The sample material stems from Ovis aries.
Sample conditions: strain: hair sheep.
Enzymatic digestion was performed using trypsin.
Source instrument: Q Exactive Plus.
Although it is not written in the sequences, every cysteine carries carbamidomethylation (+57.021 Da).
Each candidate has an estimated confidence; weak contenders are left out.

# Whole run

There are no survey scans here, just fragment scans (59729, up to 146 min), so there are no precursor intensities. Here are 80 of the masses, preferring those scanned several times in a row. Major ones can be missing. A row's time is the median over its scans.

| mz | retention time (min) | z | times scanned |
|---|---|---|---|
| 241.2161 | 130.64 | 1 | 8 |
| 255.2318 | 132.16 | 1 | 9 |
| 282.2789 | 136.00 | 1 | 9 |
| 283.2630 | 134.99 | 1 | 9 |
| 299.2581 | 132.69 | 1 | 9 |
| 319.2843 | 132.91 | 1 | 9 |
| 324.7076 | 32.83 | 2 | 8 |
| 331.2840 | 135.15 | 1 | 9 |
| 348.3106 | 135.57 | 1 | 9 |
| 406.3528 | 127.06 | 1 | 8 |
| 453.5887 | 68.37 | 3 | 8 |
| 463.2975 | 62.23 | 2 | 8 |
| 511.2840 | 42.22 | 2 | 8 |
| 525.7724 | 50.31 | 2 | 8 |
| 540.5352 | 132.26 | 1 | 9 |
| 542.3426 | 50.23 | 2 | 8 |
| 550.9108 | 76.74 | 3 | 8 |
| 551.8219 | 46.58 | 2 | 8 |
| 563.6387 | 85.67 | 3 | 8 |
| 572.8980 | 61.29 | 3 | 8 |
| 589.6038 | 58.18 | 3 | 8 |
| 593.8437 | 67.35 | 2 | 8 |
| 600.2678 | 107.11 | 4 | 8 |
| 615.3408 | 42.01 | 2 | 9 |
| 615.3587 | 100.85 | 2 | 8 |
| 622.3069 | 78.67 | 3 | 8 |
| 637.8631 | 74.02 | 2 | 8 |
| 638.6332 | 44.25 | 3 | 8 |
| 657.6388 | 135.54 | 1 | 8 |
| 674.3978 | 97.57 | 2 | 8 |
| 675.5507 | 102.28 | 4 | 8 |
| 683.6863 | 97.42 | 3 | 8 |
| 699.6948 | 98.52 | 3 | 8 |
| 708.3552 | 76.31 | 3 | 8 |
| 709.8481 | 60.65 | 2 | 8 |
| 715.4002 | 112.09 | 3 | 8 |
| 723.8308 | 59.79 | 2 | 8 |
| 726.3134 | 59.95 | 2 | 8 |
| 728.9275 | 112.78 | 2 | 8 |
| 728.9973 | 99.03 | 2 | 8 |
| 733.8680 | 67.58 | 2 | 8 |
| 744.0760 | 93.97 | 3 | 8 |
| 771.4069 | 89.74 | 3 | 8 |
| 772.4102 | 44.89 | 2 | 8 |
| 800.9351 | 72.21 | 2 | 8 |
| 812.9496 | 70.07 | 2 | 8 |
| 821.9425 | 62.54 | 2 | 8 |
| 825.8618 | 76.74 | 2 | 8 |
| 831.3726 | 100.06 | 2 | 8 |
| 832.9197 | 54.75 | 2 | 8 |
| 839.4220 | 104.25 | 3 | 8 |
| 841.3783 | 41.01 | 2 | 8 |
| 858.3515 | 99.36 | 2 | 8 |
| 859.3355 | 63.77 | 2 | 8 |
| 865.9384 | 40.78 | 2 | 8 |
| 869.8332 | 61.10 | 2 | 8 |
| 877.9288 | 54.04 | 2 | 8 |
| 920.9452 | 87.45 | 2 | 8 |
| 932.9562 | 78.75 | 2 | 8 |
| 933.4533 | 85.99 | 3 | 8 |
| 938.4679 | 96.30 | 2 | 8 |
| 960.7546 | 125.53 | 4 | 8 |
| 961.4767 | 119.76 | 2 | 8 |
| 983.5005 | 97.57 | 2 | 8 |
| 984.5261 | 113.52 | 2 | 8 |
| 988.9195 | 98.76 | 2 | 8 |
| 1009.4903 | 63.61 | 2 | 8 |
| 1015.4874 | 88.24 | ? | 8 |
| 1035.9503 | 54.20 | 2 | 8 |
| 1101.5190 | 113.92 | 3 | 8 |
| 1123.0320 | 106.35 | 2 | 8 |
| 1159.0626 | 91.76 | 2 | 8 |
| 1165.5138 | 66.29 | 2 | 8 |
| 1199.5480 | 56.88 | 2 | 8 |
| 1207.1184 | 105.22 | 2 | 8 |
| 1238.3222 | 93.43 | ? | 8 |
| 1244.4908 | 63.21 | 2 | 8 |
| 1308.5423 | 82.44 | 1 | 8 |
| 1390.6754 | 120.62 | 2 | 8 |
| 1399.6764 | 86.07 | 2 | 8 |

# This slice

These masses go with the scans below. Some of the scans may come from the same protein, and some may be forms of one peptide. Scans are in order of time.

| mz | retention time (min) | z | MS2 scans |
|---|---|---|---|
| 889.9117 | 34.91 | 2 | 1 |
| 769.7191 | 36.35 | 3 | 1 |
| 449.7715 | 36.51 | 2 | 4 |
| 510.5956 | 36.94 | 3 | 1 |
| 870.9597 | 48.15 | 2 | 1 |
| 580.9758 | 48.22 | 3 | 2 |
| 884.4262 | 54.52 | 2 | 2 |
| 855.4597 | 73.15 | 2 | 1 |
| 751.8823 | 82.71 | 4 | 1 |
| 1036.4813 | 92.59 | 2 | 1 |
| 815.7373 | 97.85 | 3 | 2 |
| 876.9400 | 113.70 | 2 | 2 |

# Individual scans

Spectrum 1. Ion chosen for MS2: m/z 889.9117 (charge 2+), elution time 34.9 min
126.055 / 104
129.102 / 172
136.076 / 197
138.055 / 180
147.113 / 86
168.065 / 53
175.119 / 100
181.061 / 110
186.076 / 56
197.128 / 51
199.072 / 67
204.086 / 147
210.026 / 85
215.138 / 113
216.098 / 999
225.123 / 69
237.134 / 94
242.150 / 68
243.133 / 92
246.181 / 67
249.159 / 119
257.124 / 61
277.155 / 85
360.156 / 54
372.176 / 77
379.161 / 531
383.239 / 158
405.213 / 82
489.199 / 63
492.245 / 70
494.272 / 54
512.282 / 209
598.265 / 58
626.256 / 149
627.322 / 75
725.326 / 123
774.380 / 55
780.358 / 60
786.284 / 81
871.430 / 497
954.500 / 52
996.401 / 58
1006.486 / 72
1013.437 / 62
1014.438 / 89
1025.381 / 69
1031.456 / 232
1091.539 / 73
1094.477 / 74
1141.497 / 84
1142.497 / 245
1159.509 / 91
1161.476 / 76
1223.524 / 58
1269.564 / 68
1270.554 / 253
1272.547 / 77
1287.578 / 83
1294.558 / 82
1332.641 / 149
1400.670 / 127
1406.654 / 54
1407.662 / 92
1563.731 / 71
Proposed sequence: ELEIAEAQDSNTEMAK (0.90)
Source protein: Outer dynein arm docking complex subunit 3 (ODAD3, A0AC11BBI3)
Peak annotations:
147.113	y1
780.358	y7
1094.477	y10
1223.524	y11
1294.558	y12
243.133	b2
372.176	b3
129.102	y1-H2O
225.123	b2-H2O
215.138	a2

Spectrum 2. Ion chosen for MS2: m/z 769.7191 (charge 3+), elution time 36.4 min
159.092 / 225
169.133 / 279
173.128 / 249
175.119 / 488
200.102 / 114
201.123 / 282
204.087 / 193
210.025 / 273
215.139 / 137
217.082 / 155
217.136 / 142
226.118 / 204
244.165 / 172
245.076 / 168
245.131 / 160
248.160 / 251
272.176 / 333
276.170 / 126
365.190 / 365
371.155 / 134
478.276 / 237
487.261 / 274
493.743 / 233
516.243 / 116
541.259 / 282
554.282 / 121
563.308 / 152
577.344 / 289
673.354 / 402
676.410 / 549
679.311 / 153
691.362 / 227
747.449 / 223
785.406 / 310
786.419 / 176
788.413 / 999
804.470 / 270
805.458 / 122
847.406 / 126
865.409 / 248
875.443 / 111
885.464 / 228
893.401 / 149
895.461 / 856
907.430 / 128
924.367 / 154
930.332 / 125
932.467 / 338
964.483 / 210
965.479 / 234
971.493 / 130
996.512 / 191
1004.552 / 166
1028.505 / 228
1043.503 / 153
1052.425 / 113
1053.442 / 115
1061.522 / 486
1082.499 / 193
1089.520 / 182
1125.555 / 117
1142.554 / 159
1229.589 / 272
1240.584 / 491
Proposed sequence: LNHIVVAGPTDEEGSPGASLDTK (0.99)
Source protein: Outer dynein arm docking complex subunit 3 (ODAD3, A0AC11BBI3)
Peak annotations:
248.160	y2
563.308	y5
691.362	y7
788.413	y8
875.443	y9
932.467	y10
1061.522	y11
365.190	b3
478.276	b4
577.344	b5
676.410	b6
747.449	b7
804.470	b8
673.354	y7-H2O
1043.503	y11-H2O
907.430	b19-H2O²⁺
964.483	b20-NH3²⁺
226.118	int AGP
371.155	int GPTD
541.259	int PGASLD

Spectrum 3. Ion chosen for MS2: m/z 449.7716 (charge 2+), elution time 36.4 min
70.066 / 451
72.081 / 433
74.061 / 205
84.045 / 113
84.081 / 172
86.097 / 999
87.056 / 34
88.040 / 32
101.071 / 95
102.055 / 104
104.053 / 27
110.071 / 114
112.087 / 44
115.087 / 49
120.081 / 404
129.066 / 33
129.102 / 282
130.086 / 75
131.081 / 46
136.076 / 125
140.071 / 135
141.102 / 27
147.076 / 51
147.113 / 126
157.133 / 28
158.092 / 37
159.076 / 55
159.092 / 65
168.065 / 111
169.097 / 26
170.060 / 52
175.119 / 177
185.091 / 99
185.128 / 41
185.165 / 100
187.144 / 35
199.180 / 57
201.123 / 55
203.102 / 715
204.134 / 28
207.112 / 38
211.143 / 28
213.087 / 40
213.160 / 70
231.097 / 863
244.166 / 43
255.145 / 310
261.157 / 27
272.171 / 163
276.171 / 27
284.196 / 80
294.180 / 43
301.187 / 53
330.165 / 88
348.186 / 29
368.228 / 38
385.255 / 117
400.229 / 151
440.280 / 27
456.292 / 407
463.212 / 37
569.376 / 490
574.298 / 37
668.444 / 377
Proposed sequence: TEVLALPR (0.90)
Peak annotations:
175.119	y1
272.171	y2
385.255	y3
456.292	y4
569.376	y5
668.444	y6
231.097	b2
330.165	b3
158.092	y1-NH3
255.145	y2-NH3
368.228	y3-NH3
213.087	b2-H2O
74.061	a1
203.102	a2
157.133	int LA-CO
185.128	int LA
185.165	int VL-CO
211.143	int LP
213.160	int VL
284.196	int VLA
70.066	imm. P
72.081	imm. V
84.045	imm. E-H2O
86.097	imm. L/I
102.055	imm. E
112.087	imm. R-NH3

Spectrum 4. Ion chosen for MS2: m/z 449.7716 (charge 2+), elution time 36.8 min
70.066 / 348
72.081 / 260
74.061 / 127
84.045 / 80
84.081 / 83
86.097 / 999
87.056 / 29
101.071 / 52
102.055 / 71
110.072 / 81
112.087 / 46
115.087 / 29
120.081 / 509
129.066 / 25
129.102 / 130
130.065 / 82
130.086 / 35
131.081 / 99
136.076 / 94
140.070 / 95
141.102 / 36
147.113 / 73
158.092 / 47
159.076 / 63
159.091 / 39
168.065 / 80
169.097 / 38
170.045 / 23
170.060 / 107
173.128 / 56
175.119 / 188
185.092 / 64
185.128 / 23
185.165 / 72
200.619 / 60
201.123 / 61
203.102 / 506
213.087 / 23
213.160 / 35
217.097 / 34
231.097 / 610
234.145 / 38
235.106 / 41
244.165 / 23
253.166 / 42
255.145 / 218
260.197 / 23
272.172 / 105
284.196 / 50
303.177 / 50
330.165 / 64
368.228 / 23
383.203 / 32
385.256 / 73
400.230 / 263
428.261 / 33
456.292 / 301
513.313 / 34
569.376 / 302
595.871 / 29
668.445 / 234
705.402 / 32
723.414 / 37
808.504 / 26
The same precursor as scan 3 and at about the same time. The peaks in common include that scan's b2, b3, y1, y2, y3, y4, y5 and y6.
Proposed sequence: TEVLALPR (0.90)
Peak annotations:
175.119	y1
272.172	y2
385.256	y3
456.292	y4
569.376	y5
668.445	y6
231.097	b2
330.165	b3
158.092	y1-NH3
255.145	y2-NH3
368.228	y3-NH3
213.087	b2-H2O
74.061	a1
203.102	a2
185.128	int LA
185.165	int VL-CO
213.160	int VL
284.196	int VLA
70.066	imm. P
72.081	imm. V
84.045	imm. E-H2O
86.097	imm. L/I
102.055	imm. E
112.087	imm. R-NH3

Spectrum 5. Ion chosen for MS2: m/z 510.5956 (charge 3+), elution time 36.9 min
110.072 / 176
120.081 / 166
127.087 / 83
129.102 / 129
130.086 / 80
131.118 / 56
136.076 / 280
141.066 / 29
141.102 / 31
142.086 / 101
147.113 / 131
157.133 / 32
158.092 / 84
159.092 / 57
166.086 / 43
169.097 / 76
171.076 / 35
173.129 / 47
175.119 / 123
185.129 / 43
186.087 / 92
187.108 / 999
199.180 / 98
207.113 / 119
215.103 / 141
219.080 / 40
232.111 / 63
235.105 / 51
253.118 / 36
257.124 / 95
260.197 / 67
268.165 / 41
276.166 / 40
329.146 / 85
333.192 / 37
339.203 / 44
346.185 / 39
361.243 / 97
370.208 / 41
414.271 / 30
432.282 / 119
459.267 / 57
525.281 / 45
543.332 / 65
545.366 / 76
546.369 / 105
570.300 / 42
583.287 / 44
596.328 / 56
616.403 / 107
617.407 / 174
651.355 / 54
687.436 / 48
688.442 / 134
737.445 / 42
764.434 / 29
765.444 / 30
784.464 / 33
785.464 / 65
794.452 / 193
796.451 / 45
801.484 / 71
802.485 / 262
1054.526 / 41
Proposed sequence: AYLQEESLHLGNR (0.99)
Source protein: Outer dynein arm docking complex subunit 3 (ODAD3, A0AC11BBI3)
Peak annotations:
175.119	y1
346.185	y3
459.267	y4
596.328	y5
796.451	y7
1054.526	y9
235.105	b2
158.092	y1-NH3
583.287	y10-NH3²⁺
207.113	a2
110.072	imm. H
136.076	imm. Y

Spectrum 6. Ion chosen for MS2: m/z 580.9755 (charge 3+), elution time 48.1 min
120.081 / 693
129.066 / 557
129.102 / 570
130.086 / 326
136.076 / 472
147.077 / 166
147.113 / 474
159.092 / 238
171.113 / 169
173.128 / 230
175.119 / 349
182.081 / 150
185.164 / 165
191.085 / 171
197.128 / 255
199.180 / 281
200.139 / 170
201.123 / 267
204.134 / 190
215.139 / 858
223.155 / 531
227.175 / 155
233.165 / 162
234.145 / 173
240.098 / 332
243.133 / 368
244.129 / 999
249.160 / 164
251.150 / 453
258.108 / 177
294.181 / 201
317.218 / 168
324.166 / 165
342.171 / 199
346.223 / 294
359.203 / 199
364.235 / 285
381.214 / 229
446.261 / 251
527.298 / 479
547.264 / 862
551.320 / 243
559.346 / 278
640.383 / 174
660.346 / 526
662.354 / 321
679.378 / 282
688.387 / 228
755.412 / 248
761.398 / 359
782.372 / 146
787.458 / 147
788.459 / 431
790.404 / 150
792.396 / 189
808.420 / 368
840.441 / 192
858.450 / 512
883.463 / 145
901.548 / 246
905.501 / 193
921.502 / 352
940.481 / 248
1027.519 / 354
Proposed sequence: HIIYIDQPTLGMPSR (0.99)
Source protein: Membrane metallo-endopeptidase-like 1 (JEQ12_003790, A0A835ZUY5)
Peak annotations:
175.119	y1
359.203	y3
547.264	y5
660.346	y6
761.398	y7
858.450	y8
251.150	b2
364.235	b3
527.298	b4
640.383	b5
755.412	b6
883.463	b7
840.441	y8-H2O
346.223	b3-H2O
223.155	a2
136.076	imm. Y

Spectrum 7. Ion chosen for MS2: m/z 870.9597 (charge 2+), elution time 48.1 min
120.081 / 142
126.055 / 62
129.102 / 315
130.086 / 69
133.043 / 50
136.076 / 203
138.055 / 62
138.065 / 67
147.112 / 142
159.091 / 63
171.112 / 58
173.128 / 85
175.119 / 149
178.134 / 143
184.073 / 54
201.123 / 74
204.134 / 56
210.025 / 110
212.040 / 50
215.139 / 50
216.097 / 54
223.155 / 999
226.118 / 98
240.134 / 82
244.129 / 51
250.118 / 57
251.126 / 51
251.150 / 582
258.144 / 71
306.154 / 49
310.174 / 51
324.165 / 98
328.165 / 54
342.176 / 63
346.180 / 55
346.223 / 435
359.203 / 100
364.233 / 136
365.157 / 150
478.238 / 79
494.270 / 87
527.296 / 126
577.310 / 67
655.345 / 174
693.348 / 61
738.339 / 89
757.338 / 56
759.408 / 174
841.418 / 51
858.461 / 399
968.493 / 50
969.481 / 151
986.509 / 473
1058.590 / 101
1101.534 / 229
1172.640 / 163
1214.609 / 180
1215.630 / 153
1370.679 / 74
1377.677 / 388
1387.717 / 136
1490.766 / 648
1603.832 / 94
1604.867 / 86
Same neutral mass as scan 6, at another charge and at about the same time. The peaks in common include that scan's b2, b3, b4, y1 and y3.
Proposed sequence: HIIYIDQPTLGMPSR (0.99)
Source protein: Membrane metallo-endopeptidase-like 1 (JEQ12_003790, A0A835ZUY5)
Peak annotations:
175.119	y1
359.203	y3
986.509	y9
1101.534	y10
1214.609	y11
1377.677	y12
1490.766	y13
251.150	b2
364.233	b3
527.296	b4
342.176	y3-NH3
841.418	y8-NH3
968.493	y9-H2O
969.481	y9-NH3
346.223	b3-H2O
223.155	a2
171.112	int LG
215.139	int TL
226.118	int QP
136.076	imm. Y

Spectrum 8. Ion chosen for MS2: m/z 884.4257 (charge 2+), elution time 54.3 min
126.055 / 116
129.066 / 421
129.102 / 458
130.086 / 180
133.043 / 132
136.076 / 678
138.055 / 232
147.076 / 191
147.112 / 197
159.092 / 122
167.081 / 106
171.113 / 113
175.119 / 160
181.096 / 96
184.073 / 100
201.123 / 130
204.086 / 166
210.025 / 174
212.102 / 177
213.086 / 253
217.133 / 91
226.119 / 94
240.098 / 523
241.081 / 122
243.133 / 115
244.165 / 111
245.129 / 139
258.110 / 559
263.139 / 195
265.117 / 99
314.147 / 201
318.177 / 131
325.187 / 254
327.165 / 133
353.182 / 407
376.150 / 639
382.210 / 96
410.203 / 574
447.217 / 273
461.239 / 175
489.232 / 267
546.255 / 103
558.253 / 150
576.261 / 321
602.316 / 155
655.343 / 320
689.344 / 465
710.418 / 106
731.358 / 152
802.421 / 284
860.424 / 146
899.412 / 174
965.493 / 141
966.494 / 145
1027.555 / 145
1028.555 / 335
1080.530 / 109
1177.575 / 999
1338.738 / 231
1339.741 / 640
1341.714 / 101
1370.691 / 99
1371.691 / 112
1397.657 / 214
Proposed sequence: EQIGYPDYILEEGNK (0.99)
Source protein: Membrane metallo-endopeptidase-like 1 (JEQ12_003790, A0A835ZUY5)
Peak annotations:
147.112	y1
318.177	y3
447.217	y4
576.261	y5
689.344	y6
802.421	y7
965.493	y8
1080.530	y9
1177.575	y10
1397.657	y12
258.110	b2
129.102	y1-H2O
130.086	y1-NH3
558.253	y5-H2O
240.098	b2-H2O
241.081	b2-NH3
353.182	b3-H2O
410.203	b4-H2O
171.113	int IG
213.086	int PD
243.133	int LE
376.150	int YPD
489.232	int PDYI
602.316	int PDYIL
731.358	int PDYILE
136.076	imm. Y
966.494	y8 isotope

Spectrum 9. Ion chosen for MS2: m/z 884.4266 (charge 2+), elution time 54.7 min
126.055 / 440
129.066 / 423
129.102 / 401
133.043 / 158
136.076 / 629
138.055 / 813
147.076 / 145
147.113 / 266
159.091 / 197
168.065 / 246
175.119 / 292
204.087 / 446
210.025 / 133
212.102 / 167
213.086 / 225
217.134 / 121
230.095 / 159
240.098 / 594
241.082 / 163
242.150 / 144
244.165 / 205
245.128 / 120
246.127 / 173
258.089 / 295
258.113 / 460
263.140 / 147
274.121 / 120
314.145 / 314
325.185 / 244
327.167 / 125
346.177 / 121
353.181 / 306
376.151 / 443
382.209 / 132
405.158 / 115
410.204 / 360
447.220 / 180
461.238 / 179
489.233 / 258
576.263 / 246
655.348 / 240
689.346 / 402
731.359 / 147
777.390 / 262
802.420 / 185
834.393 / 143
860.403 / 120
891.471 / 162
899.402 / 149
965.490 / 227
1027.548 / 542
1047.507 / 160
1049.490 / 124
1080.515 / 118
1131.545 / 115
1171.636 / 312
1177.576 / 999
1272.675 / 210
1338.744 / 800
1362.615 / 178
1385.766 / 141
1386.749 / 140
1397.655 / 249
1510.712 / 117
The same precursor as scan 8 and at about the same time. Recurring here: scan 8's y4, y5, y6, y7, y8, y9, y10 and y12.
Proposed sequence: EQIGYPDYILEEGNK (0.99)
Source protein: Membrane metallo-endopeptidase-like 1 (JEQ12_003790, A0A835ZUY5)
Peak annotations:
147.113	y1
447.220	y4
576.263	y5
689.346	y6
802.420	y7
965.490	y8
1080.515	y9
1177.576	y10
1397.655	y12
258.113	b2
129.102	y1-H2O
240.098	b2-H2O
241.082	b2-NH3
353.181	b3-H2O
410.204	b4-H2O
376.151	int YPD
489.233	int PDYI
731.359	int PDYILE
136.076	imm. Y

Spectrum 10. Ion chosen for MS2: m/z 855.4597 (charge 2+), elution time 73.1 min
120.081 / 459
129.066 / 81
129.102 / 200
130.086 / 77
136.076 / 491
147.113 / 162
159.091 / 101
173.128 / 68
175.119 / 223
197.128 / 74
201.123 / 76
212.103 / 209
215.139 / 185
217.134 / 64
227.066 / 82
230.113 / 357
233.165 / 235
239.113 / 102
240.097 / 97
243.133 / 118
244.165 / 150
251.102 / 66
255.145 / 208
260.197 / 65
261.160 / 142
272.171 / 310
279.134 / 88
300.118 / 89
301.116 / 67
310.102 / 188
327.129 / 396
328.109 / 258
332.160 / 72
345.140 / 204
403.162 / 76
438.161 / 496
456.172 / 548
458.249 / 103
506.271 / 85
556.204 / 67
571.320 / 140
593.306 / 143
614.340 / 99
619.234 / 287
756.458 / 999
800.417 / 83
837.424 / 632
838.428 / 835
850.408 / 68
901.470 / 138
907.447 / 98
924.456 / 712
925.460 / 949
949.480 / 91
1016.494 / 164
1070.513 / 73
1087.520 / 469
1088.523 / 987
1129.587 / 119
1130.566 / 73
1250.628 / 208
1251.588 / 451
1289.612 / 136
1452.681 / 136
Proposed sequence: FLAQGDTFTQLEVLK (0.60)
Source protein: Outer dynein arm docking complex subunit 3 (ODAD3, A0AC11BBI3), if the peptide is right
Peak annotations:
147.113	y1
260.197	y2
261.160	b2
129.102	y1-H2O
130.086	y1-NH3
233.165	a2
120.081	imm. F

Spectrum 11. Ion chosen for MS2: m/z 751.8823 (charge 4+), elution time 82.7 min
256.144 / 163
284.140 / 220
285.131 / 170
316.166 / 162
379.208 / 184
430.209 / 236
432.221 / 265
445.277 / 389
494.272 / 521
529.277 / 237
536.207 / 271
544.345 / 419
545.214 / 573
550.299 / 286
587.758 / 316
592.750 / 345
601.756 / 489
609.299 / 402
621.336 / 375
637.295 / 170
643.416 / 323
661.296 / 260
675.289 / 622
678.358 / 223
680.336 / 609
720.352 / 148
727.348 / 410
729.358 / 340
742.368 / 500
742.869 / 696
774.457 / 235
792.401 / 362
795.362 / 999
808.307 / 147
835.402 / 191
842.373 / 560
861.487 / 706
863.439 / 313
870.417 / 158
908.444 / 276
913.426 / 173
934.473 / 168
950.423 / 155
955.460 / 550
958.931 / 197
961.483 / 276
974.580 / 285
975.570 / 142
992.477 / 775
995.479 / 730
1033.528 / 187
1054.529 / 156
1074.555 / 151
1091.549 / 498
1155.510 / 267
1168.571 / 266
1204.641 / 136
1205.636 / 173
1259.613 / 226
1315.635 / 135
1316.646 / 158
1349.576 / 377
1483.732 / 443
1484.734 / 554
Proposed sequence: no peptide assigned

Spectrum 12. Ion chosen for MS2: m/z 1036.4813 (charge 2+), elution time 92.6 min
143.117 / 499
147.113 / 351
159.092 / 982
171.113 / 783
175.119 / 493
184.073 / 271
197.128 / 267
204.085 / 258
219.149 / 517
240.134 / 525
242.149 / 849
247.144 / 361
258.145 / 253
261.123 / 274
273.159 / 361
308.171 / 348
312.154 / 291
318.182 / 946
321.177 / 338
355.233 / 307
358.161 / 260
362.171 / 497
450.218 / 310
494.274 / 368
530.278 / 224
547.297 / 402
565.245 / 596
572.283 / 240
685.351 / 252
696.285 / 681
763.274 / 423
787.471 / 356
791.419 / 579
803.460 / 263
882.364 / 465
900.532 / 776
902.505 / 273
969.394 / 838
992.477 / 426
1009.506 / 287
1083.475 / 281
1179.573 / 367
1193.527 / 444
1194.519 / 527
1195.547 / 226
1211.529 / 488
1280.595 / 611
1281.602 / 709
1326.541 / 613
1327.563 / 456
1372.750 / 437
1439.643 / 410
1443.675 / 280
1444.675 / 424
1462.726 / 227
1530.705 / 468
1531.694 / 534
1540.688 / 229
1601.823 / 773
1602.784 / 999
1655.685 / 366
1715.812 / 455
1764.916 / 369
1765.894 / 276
Proposed sequence: AVFVDTLDELSWMDESSK (0.99)
Source protein: Membrane metallo-endopeptidase-like 1 (JEQ12_003790, A0A835ZUY5)
Peak annotations:
147.113	y1
321.177	y3
450.218	y4
565.245	y5
696.285	y6
882.364	y7
969.394	y8
1211.529	y10
1326.541	y11
1439.643	y12
1540.688	y13
1655.685	y14
171.113	b2
318.182	b3
1193.527	y10-H2O
143.117	a2
358.161	int LDE
362.171	int FVD
159.092	imm. W

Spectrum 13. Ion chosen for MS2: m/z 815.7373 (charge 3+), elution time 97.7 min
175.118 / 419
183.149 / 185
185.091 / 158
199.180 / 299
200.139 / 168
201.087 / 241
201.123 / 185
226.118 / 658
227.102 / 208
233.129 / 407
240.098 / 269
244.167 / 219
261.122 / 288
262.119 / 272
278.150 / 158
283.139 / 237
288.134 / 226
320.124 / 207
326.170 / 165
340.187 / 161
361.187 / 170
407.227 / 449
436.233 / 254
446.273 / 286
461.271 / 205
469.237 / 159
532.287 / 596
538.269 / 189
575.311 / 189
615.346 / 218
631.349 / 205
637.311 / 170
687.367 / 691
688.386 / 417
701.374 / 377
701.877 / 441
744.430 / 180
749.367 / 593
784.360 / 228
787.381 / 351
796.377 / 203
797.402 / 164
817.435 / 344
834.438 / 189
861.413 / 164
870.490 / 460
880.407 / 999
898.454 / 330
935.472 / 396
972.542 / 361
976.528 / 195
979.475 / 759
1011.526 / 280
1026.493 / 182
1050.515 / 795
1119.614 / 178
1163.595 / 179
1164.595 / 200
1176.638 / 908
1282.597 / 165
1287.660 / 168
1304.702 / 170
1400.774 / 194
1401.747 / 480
Proposed sequence: SVGPQWELEQQLAVMNAQFNR (0.99)
Source protein: Membrane metallo-endopeptidase-like 1 (JEQ12_003790, A0A835ZUY5)
Peak annotations:
175.118	y1
436.233	y3
749.367	y6
880.407	y7
979.475	y8
1050.515	y9
1163.595	y10
469.237	b5
784.360	b7
1026.493	b9
1282.597	b11
226.118	b3-H2O
637.311	b6-H2O
283.139	int GPQ
1164.595	y10 isotope

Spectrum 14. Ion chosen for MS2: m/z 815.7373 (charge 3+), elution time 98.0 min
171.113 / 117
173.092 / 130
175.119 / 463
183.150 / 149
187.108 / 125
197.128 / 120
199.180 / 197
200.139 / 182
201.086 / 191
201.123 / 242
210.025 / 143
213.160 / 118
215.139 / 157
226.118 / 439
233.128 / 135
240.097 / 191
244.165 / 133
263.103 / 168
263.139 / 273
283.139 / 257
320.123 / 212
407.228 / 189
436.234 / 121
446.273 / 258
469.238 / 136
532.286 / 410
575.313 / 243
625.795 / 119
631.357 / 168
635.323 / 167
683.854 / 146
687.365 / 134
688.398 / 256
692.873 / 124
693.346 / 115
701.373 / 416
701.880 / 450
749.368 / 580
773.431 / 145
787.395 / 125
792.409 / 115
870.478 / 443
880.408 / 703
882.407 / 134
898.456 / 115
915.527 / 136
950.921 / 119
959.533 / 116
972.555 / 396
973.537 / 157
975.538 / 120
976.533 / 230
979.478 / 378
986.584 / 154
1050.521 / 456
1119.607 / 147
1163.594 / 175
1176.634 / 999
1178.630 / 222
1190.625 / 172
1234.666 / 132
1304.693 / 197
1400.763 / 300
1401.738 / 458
The same precursor as scan 13 and at about the same time. The peaks in common include scan 13's b5, y1, y3, y6, y7, y8, y9 and y10.
Proposed sequence: SVGPQWELEQQLAVMNAQFNR (0.99)
Source protein: Membrane metallo-endopeptidase-like 1 (JEQ12_003790, A0A835ZUY5)
Peak annotations:
175.119	y1
436.234	y3
635.323	y5
749.368	y6
880.408	y7
979.478	y8
1050.521	y9
1163.594	y10
187.108	b2
469.238	b5
226.118	b3-H2O
283.139	int GPQ

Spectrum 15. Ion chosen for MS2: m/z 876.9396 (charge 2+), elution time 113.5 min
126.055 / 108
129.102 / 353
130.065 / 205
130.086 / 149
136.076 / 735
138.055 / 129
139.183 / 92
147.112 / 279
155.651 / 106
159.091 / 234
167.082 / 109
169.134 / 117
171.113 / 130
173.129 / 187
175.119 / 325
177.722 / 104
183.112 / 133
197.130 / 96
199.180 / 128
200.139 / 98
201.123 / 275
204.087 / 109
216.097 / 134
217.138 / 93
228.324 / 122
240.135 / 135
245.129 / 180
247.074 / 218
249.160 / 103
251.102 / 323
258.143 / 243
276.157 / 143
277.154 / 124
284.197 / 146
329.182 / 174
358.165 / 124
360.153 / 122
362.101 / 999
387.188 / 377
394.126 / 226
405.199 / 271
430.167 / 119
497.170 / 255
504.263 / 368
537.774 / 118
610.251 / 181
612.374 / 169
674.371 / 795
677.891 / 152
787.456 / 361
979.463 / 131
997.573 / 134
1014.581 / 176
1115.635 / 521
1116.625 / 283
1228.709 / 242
Proposed sequence: MDDYLTNLLGLVEEK (0.99)
Source protein: Outer dynein arm docking complex subunit 3 (ODAD3, A0AC11BBI3)
Peak annotations:
147.112	y1
276.157	y2
405.199	y3
504.263	y4
674.371	y6
787.456	y7
1014.581	y9
1115.635	y10
1228.709	y11
247.074	b2
362.101	b3
129.102	y1-H2O
130.086	y1-NH3
258.143	y2-H2O
387.188	y3-H2O
171.113	int LG
216.097	int TN
249.160	int YL-CO
277.154	int YL
284.197	int LLG
329.182	int LTN
394.126	int DDY
136.076	imm. Y

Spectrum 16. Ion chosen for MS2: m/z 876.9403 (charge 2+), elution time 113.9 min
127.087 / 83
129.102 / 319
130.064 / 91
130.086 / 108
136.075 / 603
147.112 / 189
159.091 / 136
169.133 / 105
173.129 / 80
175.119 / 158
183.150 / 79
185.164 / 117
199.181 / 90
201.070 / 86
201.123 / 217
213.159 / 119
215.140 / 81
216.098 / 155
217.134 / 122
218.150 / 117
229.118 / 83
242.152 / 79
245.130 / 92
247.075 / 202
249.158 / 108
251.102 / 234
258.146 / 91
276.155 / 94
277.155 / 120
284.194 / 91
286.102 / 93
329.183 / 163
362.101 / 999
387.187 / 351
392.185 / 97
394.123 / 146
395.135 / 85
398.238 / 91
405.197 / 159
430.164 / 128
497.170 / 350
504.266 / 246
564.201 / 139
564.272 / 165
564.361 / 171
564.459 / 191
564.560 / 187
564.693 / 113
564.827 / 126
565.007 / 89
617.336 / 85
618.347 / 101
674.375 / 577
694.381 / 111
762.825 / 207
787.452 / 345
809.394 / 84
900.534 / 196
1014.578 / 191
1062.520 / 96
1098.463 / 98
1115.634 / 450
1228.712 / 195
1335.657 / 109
Same precursor as scan 15 and at about the same time. Shared peaks include that scan's y2, y3, y4, y6, y7, y9, y10 and y11.
Proposed sequence: MDDYLTNLLGLVEEK (0.99)
Source protein: Outer dynein arm docking complex subunit 3 (ODAD3, A0AC11BBI3)
Peak annotations:
147.112	y1
276.155	y2
405.197	y3
504.266	y4
674.375	y6
787.452	y7
900.534	y8
1014.578	y9
1115.634	y10
1228.712	y11
247.075	b2
362.101	b3
129.102	y1-H2O
130.086	y1-NH3
258.146	y2-H2O
387.187	y3-H2O
185.164	int LV-CO
201.123	int VE-CO
213.159	int LV
215.140	int LT
216.098	int TN
229.118	int VE
249.158	int YL-CO
277.155	int YL
284.194	int LLG
329.183	int LTN
394.123	int DDY
398.238	int NLLG
136.075	imm. Y

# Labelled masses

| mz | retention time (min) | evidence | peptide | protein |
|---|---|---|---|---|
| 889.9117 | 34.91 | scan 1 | ELEIAEAQDSNTEMAK | ODAD3 |
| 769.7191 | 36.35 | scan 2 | LNHIVVAGPTDEEGSPGASLDTK | ODAD3 |
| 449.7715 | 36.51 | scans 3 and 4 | TEVLALPR | - |
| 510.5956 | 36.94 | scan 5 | AYLQEESLHLGNR | ODAD3 |
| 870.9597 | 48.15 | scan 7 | HIIYIDQPTLGMPSR | Membrane metallo-endopeptidase-like 1 (A0A835ZUY5) |
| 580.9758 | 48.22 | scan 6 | HIIYIDQPTLGMPSR | Membrane metallo-endopeptidase-like 1 (A0A835ZUY5) |
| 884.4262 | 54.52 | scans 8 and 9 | EQIGYPDYILEEGNK | Membrane metallo-endopeptidase-like 1 (A0A835ZUY5) |
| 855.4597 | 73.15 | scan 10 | FLAQGDTFTQLEVLK (uncertain) | ODAD3, if the peptide is right |
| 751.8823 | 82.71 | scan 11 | unknown | - |
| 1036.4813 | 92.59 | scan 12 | AVFVDTLDELSWMDESSK | Membrane metallo-endopeptidase-like 1 (A0A835ZUY5) |
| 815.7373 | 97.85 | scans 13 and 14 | SVGPQWELEQQLAVMNAQFNR | Membrane metallo-endopeptidase-like 1 (A0A835ZUY5) |
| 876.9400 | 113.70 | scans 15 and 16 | MDDYLTNLLGLVEEK | ODAD3 |

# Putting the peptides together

- Scans 1, 2, 5, 15 and 16: 4 peptides of Outer dynein arm docking complex subunit 3 (ODAD3, A0AC11BBI3). These scans cover residues 189-204, 235-247, 473-495 and 517-531 of its 622 residues. Scan 10 may belong here too.
- Scans 6, 7, 8, 9, 12, 13 and 14: 4 peptides of Membrane metallo-endopeptidase-like 1 (JEQ12_003790, A0A835ZUY5). These scans cover residues 200-220, 238-252, 468-485 and 497-511 of its 794 residues.